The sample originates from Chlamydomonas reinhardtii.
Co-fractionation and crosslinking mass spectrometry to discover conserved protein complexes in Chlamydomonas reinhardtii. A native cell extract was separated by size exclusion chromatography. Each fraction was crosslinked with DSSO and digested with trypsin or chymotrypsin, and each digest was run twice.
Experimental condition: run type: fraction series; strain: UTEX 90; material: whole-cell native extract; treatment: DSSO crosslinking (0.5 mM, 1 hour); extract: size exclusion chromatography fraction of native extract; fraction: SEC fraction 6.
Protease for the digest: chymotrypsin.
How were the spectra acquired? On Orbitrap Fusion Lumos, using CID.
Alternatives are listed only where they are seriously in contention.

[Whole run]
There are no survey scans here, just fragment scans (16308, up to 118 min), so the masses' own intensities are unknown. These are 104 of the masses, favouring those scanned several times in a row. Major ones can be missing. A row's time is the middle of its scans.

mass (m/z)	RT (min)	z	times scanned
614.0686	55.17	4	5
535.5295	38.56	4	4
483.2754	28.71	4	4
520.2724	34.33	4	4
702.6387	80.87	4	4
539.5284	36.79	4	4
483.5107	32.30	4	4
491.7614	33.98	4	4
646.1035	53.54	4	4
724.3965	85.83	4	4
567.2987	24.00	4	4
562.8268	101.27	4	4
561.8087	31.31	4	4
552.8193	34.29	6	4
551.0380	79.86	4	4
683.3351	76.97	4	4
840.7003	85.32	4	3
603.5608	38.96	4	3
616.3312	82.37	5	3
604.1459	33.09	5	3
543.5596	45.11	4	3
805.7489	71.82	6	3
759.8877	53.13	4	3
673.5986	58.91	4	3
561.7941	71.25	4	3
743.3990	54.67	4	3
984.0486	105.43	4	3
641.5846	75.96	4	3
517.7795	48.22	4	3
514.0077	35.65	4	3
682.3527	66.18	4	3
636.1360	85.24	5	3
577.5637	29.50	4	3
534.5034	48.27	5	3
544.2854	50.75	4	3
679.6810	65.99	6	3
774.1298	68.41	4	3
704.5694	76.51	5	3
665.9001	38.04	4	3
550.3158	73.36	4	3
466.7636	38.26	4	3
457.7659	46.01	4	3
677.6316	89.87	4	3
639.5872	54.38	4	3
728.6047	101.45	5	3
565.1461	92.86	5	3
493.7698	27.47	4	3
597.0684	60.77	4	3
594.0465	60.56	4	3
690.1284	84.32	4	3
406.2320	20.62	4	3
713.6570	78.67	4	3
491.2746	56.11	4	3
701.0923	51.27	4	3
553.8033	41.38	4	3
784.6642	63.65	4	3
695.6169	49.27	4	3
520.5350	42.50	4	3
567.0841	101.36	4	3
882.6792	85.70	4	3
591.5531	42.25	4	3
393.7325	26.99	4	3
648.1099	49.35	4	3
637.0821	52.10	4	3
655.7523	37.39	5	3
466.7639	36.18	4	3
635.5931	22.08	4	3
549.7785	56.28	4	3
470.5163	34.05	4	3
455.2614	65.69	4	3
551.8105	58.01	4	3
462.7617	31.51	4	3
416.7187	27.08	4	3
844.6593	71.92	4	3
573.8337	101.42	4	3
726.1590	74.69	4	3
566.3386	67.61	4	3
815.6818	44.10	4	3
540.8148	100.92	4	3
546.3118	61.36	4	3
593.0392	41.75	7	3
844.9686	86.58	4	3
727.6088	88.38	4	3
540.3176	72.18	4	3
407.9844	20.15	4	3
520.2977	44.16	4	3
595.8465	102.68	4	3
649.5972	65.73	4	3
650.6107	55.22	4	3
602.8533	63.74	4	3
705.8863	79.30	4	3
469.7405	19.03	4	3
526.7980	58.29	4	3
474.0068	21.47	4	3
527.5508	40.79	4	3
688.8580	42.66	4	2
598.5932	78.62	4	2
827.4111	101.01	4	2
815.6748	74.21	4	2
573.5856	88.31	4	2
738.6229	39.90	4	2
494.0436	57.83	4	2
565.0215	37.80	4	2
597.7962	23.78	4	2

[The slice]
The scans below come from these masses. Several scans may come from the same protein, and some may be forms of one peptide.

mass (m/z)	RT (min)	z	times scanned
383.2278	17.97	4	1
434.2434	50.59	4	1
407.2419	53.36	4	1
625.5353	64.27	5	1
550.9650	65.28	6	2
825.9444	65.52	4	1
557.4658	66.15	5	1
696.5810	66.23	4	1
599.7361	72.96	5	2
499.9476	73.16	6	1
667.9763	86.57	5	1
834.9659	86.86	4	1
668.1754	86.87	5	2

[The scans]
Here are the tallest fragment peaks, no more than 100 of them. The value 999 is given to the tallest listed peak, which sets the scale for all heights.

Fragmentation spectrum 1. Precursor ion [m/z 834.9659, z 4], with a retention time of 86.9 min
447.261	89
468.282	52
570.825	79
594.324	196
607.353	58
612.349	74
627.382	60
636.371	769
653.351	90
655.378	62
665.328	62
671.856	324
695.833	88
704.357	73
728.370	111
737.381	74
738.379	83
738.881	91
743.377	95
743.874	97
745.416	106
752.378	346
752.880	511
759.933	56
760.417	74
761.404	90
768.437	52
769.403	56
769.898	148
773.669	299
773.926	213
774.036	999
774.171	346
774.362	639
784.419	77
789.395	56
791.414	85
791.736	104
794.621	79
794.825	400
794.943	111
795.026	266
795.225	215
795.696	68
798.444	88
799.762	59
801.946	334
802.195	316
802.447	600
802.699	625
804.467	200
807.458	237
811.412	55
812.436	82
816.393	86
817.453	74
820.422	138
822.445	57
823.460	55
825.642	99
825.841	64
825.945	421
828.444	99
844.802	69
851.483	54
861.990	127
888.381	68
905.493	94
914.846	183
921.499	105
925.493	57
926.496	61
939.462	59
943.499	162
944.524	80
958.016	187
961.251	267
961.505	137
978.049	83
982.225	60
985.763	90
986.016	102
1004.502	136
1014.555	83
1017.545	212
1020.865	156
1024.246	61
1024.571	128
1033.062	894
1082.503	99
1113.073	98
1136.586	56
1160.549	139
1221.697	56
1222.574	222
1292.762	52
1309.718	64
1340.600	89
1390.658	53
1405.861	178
Top hit: AGHQIHVSLPVNKLLDAGVDPKEIPLPHDLL with an M+1 precursor
Chance of being right: 90%
Source protein: Photosystem I P700 chlorophyll a apoprotein A1 (psaA, P12154)
Fragment ions: b20^2 = 1033.06, y11^2 = 636.37, y29^4 = 802.70, y15^2 = 807.46, y7 = 804.47, y5 = 594.32, b26^3 = 914.85, b9 = 943.50, b16^2 = 861.99, y17^2 = 921.50, y22^3 = 798.44, y18^2 = 978.05, b24^3 = 844.80, y28^3 = 1024.25, b9-NH3 = 926.50, b9-H2O = 925.49, y28^4 = 768.44

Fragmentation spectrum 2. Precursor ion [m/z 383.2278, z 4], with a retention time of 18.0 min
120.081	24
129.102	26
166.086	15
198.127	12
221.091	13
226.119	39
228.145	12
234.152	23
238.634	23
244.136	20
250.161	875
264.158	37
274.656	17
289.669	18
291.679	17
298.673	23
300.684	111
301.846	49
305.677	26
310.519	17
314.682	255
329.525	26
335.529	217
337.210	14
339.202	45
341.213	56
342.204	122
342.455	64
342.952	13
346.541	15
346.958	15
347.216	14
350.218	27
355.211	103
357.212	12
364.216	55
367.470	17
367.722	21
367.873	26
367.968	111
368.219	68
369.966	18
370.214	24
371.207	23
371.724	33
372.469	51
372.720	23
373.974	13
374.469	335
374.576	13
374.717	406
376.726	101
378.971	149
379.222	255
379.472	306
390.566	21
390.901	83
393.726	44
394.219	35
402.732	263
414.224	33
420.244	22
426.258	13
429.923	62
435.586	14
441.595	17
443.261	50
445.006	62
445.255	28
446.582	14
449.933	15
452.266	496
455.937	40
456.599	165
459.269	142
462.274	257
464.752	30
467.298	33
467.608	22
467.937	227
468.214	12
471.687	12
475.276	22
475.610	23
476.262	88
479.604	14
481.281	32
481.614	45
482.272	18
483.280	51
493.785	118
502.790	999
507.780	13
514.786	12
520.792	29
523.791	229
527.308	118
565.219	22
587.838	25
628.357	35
Top hit: KNIKEIRTAPRGF
Chance of being right: 99%
Source protein: YdbS-like PH domain-containing protein (CHLRE_07g321300v5, A0A2K3DJ24)
Fragment ions: parent-NH3^4 M+2 = 379.47, y7^2 = 402.73, parent-NH3^4 M+1 = 379.22, y9^2 = 523.79, y12^3 = 467.94, parent-NH3^4 = 378.97, y8^2 = 459.27, y4 = 476.26, y11^3 = 429.92, b3-NH3 = 339.20, y7-H2O^2 = 393.73, b2-NH3 = 226.12, b4-NH3 = 467.30, y10^2 = 587.84, imm(F) = 120.08, y4^2 = 238.63, b5-NH3^2 = 298.67, b4-NH3^2 = 234.15, y1 = 166.09, y9-H2O^2 = 514.79
Likely interfering peptide: ARWITVQKQTKTA/4 at m/z 383.47, with b2 = 228.15, b3 = 414.22, y4 = 420.24, b4 = 527.31, b5 = 628.36

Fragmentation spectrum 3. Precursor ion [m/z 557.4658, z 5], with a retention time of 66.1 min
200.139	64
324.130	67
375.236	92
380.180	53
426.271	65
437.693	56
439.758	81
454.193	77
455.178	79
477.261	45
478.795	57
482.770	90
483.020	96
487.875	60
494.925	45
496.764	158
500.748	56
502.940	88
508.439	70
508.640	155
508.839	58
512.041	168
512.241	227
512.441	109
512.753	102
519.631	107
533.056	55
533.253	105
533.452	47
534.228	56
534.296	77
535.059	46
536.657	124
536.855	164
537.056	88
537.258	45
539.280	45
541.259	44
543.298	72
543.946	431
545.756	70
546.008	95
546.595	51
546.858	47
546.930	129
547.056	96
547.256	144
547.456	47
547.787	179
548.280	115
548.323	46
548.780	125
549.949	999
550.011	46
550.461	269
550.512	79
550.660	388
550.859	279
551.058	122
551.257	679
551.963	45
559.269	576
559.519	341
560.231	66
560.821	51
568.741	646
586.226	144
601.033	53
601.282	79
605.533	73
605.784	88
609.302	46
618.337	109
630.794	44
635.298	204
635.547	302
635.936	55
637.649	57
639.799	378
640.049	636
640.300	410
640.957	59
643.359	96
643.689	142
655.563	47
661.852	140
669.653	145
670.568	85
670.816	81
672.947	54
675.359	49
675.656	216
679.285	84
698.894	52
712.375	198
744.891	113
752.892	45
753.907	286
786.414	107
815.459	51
Top hit: NLHADAHDFDSHTSDLEEISRKVF
Chance of being right: 90%
Source protein: Photosystem I P700 chlorophyll a apoprotein A1 (psaA, P12154)
Fragment ions: y14^3 = 549.95, b5 = 551.26, b10^2 = 568.74, y22^5 M+1 = 512.24, y17^3 = 675.66, y12^2 = 712.38, y22^5 = 512.04, y11^2 = 661.85, y22^5 M+2 = 512.44, y10^2 = 618.34, y6^2 = 375.24, y7^2 = 439.76, b12^3 = 454.19, internal HAD = 324.13, b10-NH3^2 = 560.23, a2 = 200.14, b13^3 = 487.88, b8^2 = 437.69, b5-NH3 = 534.23, b17^3 = 635.94, b7^2 = 380.18, y9^2 = 560.82

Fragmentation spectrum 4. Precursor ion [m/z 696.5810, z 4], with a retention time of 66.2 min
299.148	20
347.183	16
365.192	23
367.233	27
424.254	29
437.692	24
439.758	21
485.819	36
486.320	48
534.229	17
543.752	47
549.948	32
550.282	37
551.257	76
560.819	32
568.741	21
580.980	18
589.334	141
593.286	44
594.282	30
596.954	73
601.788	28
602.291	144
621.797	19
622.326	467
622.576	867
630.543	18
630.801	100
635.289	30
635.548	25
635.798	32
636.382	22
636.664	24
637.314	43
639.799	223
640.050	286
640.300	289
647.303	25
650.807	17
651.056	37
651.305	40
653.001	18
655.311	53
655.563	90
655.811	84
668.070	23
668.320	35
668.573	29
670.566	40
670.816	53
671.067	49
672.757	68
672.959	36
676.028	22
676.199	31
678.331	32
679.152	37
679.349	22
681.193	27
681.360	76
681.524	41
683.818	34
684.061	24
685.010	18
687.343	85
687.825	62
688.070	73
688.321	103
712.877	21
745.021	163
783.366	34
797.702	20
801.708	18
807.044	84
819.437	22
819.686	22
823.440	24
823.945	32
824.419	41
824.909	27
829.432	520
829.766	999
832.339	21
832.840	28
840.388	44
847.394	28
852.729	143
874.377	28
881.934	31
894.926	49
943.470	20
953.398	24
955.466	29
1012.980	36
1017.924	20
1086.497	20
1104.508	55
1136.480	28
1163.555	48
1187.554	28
Same neutral mass as scan 3, at another charge and at about the same time. The peaks in common include scan 3's b5, b8^2, b10^2, y7^2, y9^2 and y14^3.
Top hit: NLHADAHDFDSHTSDLEEISRKVF
Chance of being right: 90%
Source protein: Photosystem I P700 chlorophyll a apoprotein A1 (psaA, P12154)
Fragment ions: y22^4 M+2 = 640.30, y22^4 M+1 = 640.05, y22^4 = 639.80, y19^3 = 745.02, y22^3 = 852.73, y21^3 = 807.04, b5 = 551.26, b22^3 = 840.39, y16^3 = 637.31, y14^2 = 824.42, y14^3 M+1 = 550.28, y17^2 = 1012.98, y23^4 M+1 = 668.32, y20^3 = 783.37, y14^3 = 549.95, y9^2 = 560.82, y15^2 = 881.93, y23^4 M+2 = 668.57, y16^2 = 955.47, b15^2 M+1 = 832.84, b8 = 874.38, b10 = 1136.48, b17^2 = 953.40, b8^2 = 437.69, b3 = 365.19, y23^4 = 668.07, y5 = 636.38, b10^2 = 568.74, y7^2 = 439.76, b15^2 = 832.34, b18^2 = 1017.92, b5-NH3 = 534.23, b3-H2O = 347.18

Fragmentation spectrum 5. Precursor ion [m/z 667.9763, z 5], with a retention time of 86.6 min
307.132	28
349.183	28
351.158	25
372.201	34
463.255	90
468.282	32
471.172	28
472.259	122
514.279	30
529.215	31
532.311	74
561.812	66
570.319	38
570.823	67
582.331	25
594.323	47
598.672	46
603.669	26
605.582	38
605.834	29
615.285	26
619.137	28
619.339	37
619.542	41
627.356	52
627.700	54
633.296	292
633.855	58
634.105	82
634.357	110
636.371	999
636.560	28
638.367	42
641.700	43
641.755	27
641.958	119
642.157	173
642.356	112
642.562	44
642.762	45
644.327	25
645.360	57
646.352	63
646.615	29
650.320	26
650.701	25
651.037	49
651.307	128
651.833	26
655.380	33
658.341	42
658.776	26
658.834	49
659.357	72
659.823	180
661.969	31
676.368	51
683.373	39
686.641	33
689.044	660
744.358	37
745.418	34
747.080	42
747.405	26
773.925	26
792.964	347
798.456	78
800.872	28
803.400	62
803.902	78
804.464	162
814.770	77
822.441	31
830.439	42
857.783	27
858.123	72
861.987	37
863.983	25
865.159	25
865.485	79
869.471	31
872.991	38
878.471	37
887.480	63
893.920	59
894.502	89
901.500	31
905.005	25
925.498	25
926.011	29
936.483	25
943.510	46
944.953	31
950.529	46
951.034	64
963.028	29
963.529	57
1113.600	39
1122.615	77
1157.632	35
Top hit: AGHQIHVSLPVNKLLDAGVDPKEIPLPHDLL
Chance of being right: 90%
Source protein: Photosystem I P700 chlorophyll a apoprotein A1 (psaA, P12154)
Fragment ions: y11^2 = 636.37, b20^3 = 689.04, y7 = 804.46, b9^2 = 472.26, b9-H2O^2 = 463.26, y22^3 = 798.46, b11-NH3 = 1122.62, b11-NH3^2 = 561.81, b19^3 M+1 = 651.04, y5 = 594.32, b17^3 = 598.67, b9 = 943.51, b11^2 = 570.32, b16^2 = 861.99, b7^2 = 372.20, internal PKEI = 468.28, b18^2 = 926.01, y24^3 = 865.16, b6 = 644.33, b19^3 = 650.70, b9-H2O = 925.50

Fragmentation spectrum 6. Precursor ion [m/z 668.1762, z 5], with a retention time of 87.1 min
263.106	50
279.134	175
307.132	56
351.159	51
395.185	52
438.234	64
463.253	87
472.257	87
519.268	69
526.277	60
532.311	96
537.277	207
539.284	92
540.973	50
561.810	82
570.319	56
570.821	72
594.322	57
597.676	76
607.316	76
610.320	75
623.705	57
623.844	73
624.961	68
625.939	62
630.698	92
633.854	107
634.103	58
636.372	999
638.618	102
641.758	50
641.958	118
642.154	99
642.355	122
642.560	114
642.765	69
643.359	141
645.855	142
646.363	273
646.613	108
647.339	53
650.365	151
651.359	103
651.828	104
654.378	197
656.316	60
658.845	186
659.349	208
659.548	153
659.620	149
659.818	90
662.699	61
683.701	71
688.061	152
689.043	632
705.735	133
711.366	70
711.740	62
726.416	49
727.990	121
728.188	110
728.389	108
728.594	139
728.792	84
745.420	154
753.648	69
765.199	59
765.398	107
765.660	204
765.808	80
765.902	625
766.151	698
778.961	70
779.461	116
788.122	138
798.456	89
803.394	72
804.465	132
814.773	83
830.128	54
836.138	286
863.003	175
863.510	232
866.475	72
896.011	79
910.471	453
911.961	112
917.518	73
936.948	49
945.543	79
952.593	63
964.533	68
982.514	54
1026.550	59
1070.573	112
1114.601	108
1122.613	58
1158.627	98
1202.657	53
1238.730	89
Top hit: AGHQIHVSLPVNKLLDAGVDPKEIPLPHDLL with an M+1 precursor
Chance of being right: 55%
Source protein: Photosystem I P700 chlorophyll a apoprotein A1 (psaA, P12154), if the peptide is right
Fragment ions: y11^2 = 636.37, b20^3 = 689.04, y23^3 = 836.14, y7 = 804.47, y22^3 = 798.46, b9-H2O^2 = 463.25, b9^2 = 472.26, b11-NH3^2 = 561.81, b18-NH3^2 = 917.52, b11^2 M+1 = 570.82, b11-NH3 = 1122.61, y5 = 594.32, b11^2 = 570.32

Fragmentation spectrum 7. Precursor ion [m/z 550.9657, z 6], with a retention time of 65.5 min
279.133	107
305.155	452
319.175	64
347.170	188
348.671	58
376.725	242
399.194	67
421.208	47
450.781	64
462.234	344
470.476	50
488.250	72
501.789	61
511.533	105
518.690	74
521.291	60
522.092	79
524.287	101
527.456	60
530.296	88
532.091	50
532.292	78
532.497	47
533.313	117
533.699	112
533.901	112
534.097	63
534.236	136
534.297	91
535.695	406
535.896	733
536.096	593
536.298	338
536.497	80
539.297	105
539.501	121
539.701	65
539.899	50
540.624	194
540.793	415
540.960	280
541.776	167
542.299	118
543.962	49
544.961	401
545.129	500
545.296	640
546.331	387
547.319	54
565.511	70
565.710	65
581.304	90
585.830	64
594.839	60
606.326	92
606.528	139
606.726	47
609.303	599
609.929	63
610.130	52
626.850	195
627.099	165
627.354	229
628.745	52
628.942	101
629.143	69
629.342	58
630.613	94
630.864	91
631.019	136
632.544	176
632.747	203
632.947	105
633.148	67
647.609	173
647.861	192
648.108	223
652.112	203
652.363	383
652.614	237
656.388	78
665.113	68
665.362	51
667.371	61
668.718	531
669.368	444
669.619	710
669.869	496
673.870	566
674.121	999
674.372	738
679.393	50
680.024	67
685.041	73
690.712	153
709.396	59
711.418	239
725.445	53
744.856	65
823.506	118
Top hit: (+42.01)-TISTPEREAKKVKIAVDRNPVETSFEKW
Chance of being right: 60%
Source protein: Photosystem I P700 chlorophyll a apoprotein A1 (psaA, P12154), if the peptide is right
Fragment ions: y4 = 609.30, y4^2 = 305.16, y3 = 462.23, y6^2 = 399.19, y5^2 = 348.67

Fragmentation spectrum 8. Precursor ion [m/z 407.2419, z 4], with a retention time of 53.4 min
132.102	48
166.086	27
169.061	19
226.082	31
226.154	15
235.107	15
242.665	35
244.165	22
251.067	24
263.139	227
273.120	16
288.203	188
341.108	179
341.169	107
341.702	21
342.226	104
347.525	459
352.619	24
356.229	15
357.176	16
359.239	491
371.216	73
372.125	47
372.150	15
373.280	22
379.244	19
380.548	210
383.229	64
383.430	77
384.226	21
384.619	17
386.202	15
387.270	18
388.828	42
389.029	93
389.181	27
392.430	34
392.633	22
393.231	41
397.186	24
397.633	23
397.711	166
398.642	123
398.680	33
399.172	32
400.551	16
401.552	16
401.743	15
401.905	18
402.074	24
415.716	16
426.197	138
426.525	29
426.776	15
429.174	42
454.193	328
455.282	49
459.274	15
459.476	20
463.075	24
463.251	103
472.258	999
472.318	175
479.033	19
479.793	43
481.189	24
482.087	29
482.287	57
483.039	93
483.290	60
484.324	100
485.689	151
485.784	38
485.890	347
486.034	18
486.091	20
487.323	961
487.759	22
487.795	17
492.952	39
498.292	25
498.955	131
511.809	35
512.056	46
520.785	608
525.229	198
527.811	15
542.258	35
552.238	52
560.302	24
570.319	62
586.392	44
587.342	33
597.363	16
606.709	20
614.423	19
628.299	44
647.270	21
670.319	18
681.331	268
Top hit: AGHQIHVSLPVNKLL
Chance of being right: 90%
Source protein: Photosystem I P700 chlorophyll a apoprotein A1 (psaA, P12154)
Fragment ions: b9^2 = 472.26, y4 = 487.32, b10^2 = 520.79, b10^3 = 347.53, b11^3 = 380.55, b14^3 = 498.96, y6^2 = 342.23, b9-H2O^2 = 463.25, b11^2 = 570.32, y1 = 132.10, y5 = 586.39, y4^2 = 244.17, y3 = 373.28, b8^2 = 415.72, internal NKL = 356.23

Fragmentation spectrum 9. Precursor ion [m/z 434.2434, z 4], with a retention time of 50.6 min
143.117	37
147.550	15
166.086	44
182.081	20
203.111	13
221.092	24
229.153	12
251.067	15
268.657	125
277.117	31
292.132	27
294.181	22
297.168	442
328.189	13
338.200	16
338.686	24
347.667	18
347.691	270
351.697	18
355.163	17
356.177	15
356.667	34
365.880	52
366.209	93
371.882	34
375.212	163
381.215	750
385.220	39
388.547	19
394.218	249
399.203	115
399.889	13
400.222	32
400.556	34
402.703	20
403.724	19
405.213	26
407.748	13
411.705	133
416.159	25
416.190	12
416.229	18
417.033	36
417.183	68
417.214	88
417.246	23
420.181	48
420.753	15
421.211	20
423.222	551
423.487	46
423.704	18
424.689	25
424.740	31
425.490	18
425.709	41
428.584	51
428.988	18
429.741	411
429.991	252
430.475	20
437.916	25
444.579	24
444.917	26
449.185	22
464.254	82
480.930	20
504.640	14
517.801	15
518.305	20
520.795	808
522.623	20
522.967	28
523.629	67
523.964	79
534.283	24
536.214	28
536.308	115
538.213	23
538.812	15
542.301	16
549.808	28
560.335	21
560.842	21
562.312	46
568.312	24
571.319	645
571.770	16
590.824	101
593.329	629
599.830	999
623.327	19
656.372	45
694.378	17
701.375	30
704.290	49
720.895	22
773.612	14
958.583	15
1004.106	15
Top hit: LRDGSRLEITGIEKF
Chance of being right: 99%
Source protein: YdbS-like PH domain-containing protein (CHLRE_07g321300v5, A0A2K3DJ24)
Fragment ions: b11^2 = 599.83, b9^2 = 520.80, b10^3 = 381.22, b10^2 = 571.32, y5 = 593.33, y3 = 423.22, y5^2 = 297.17, parent-H2O^4 = 429.74, y6^2 = 347.69, parent-NH3^4 = 429.99, y4^2 = 268.66, y4 = 536.31, b11-H2O^2 = 590.82, b8^2 = 464.25, b14^3 M+1 = 523.96, b14^3 = 523.63, b10-H2O^2 = 562.31, b12^2 = 656.37, y1 = 166.09, b3 = 385.22, b11^3 M+1 = 400.56, b11^3 = 400.22, y3-H2O = 405.21, b12^3 = 437.92, y6-H2O^2 = 338.69, y2 = 294.18, b13^2 = 720.90, b13^3 = 480.93, y6 = 694.38, y3-H2O^2 = 203.11, internal RDGS = 416.19

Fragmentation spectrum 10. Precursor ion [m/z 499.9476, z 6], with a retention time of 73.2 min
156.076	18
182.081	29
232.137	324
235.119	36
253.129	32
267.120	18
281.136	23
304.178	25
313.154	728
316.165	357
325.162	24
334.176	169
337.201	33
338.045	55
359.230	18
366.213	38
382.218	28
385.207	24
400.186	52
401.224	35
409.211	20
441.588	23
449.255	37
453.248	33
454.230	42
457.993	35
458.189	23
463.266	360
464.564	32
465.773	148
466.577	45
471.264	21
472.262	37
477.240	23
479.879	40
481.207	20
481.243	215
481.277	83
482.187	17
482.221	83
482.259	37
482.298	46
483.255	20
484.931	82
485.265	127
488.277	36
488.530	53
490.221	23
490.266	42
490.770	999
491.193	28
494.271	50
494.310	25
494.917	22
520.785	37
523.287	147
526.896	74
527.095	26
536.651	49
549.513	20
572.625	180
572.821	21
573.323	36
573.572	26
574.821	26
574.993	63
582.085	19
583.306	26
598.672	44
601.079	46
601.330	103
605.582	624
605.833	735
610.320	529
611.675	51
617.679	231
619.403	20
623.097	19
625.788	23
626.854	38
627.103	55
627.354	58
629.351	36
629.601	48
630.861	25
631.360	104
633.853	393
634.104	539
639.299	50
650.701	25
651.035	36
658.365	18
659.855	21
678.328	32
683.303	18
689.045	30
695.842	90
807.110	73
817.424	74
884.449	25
Against scan 5, the neutral mass is about 341.20 Da lighter. Recurring here: scan 5's b9^2, b17^3, b19^3 and b20^3. Moved by the same mass, divided by the ion's charge: that scan's y7 to 463.27 (y4 here), y11^2 to 465.77 (y8^2 here).
Top hit: AGHQIHVSLPVNKLLDAGVDPKEIPLPH
Chance of being right: 85%
Source protein: Photosystem I P700 chlorophyll a apoprotein A1 (psaA, P12154)
Fragment ions: y4 = 463.27, y4^2 = 232.14, b18^3 = 617.68, y8^2 = 465.77, y9^2 = 523.29, y11^2 = 601.33, b23^3 = 807.11, b16^3 = 574.99, b15^3 = 536.65, b17^3 = 598.67, y3 = 366.21, b9^2 = 472.26, b10^2 = 520.79, y2-H2O = 235.12, b19^3 M+1 = 651.04, y11^3 = 401.22, y2 = 253.13, b20^3 = 689.05, y10^3 = 382.22, b19^3 = 650.70, y10^2 = 572.82, y1 = 156.08

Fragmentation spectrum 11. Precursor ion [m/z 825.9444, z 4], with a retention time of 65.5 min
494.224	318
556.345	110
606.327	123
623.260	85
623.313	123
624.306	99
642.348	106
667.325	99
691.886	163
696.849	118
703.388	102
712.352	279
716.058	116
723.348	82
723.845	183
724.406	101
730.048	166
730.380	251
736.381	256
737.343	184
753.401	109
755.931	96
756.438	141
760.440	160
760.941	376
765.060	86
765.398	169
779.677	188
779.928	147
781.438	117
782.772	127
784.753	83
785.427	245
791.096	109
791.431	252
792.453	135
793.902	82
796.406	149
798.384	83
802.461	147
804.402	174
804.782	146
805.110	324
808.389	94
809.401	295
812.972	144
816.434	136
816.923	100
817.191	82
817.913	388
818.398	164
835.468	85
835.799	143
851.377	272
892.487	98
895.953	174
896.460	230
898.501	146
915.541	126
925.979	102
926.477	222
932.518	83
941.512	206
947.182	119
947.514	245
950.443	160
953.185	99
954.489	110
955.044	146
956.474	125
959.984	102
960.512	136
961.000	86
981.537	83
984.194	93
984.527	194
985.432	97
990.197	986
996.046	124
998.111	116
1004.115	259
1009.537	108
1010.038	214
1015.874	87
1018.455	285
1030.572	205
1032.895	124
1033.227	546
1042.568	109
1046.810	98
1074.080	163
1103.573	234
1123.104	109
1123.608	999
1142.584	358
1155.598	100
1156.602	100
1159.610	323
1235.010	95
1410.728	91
Top hit: (+42.01)-TISTPEREAKKVKIAVDRNPVETSFEKW
Chance of being right: 90%
Source protein: Photosystem I P700 chlorophyll a apoprotein A1 (psaA, P12154)
Fragment ions: b26^3 = 990.20, b25^3 M+1 = 947.51, y15^2 M+1 = 896.46, y17^2 M+1 = 1010.04, y15^2 = 895.95, b12^2 = 691.89, b17^2 = 955.04, b22^3 M+1 = 835.80, b13^2 M+1 = 756.44, b21^3 = 792.45, b8 = 956.47, b27^3 = 1032.90, b25^3 = 947.18, y11^2 = 696.85, y18^3 = 716.06, y17^2 = 1009.54, b11^2 = 642.35, b10 M+1 = 1156.60, b10 = 1155.60, b13^2 = 755.93, b22^3 = 835.47

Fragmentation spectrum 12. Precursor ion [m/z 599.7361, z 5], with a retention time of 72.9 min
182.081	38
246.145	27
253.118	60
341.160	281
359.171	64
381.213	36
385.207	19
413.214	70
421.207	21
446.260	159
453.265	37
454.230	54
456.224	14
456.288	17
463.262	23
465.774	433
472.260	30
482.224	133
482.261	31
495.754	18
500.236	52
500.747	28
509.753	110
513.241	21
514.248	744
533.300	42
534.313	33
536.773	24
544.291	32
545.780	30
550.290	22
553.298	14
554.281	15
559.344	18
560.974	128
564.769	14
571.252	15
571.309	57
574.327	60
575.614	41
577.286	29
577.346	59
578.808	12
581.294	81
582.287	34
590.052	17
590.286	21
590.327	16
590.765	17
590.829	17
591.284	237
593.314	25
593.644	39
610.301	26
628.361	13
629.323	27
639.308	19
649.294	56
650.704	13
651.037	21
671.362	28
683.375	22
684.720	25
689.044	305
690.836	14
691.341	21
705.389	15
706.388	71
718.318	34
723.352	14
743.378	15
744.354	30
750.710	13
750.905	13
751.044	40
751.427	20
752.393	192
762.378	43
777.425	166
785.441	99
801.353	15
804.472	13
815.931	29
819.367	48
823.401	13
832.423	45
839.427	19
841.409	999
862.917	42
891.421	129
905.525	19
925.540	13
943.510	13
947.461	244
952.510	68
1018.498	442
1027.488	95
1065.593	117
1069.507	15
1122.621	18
Same neutral mass and time as scan 10, whose b9^2, b19^3, b20^3, y4 and y8^2 recur. So this is probably the same peptide, though this scan can't settle it alone.
Top hit: not identified

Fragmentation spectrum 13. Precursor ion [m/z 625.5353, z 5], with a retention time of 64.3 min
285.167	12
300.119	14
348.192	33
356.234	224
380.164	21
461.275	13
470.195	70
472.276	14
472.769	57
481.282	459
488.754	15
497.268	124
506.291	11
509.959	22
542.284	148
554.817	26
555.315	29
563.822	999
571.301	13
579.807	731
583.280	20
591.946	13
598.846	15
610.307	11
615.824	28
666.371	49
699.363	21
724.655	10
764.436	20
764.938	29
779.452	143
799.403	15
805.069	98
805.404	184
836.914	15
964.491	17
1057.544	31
Top hit: ENRTDAEKAIRTLDSQVSVPSDPRGRLL
Chance of being right: 60%
Source protein: RRM domain-containing protein (CHLRE_03g177200v5, A0A2K3DXG9), if the peptide is right
Fragment ions: y6^2 = 356.23, b22^3 M+1 = 805.40, b22^3 = 805.07, b19^2 = 1057.54, b17^2 = 964.49, y11^2 = 598.85, b16^3 = 610.31

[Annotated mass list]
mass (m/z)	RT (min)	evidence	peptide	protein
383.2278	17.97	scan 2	KNIKEIRTAPRGF	YdbS-like PH domain-containing protein (A0A2K3DJ24)
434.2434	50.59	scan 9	LRDGSRLEITGIEKF	YdbS-like PH domain-containing protein (A0A2K3DJ24)
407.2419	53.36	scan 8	AGHQIHVSLPVNKLL	psaA
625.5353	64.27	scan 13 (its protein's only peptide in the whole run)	ENRTDAEKAIRTLDSQVSVPSDPRGRLL (uncertain)	RRM domain-containing protein (A0A2K3DXG9), if the peptide is right (rests on one peptide)
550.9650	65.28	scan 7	(+42.01)-TISTPEREAKKVKIAVDRNPVETSFEKW (uncertain)	psaA, if the peptide is right
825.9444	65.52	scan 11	(+42.01)-TISTPEREAKKVKIAVDRNPVETSFEKW	psaA
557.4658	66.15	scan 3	NLHADAHDFDSHTSDLEEISRKVF	psaA
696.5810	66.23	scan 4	NLHADAHDFDSHTSDLEEISRKVF	psaA
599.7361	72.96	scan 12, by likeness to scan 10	AGHQIHVSLPVNKLLDAGVDPKEIPLPH	psaA
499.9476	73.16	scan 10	AGHQIHVSLPVNKLLDAGVDPKEIPLPH	psaA
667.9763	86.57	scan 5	AGHQIHVSLPVNKLLDAGVDPKEIPLPHDLL	psaA
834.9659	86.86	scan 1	AGHQIHVSLPVNKLLDAGVDPKEIPLPHDLL with an M+1 precursor	psaA
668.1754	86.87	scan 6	AGHQIHVSLPVNKLLDAGVDPKEIPLPHDLL with an M+1 precursor (uncertain)	psaA, if the peptide is right

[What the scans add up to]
- Scans 1, 3, 4, 5, 8, 10 and 11: 5 peptides of Photosystem I P700 chlorophyll a apoprotein A1 (psaA, P12154). These scans cover residues 2-29, 51-74 and 214-244 of its 751 residues. Scans 6 and 7 may belong here too.
- Scans 2 and 9: 2 peptides of YdbS-like PH domain-containing protein (CHLRE_07g321300v5, A0A2K3DJ24). These scans cover residues 148-160 and 170-184 of its 198 residues.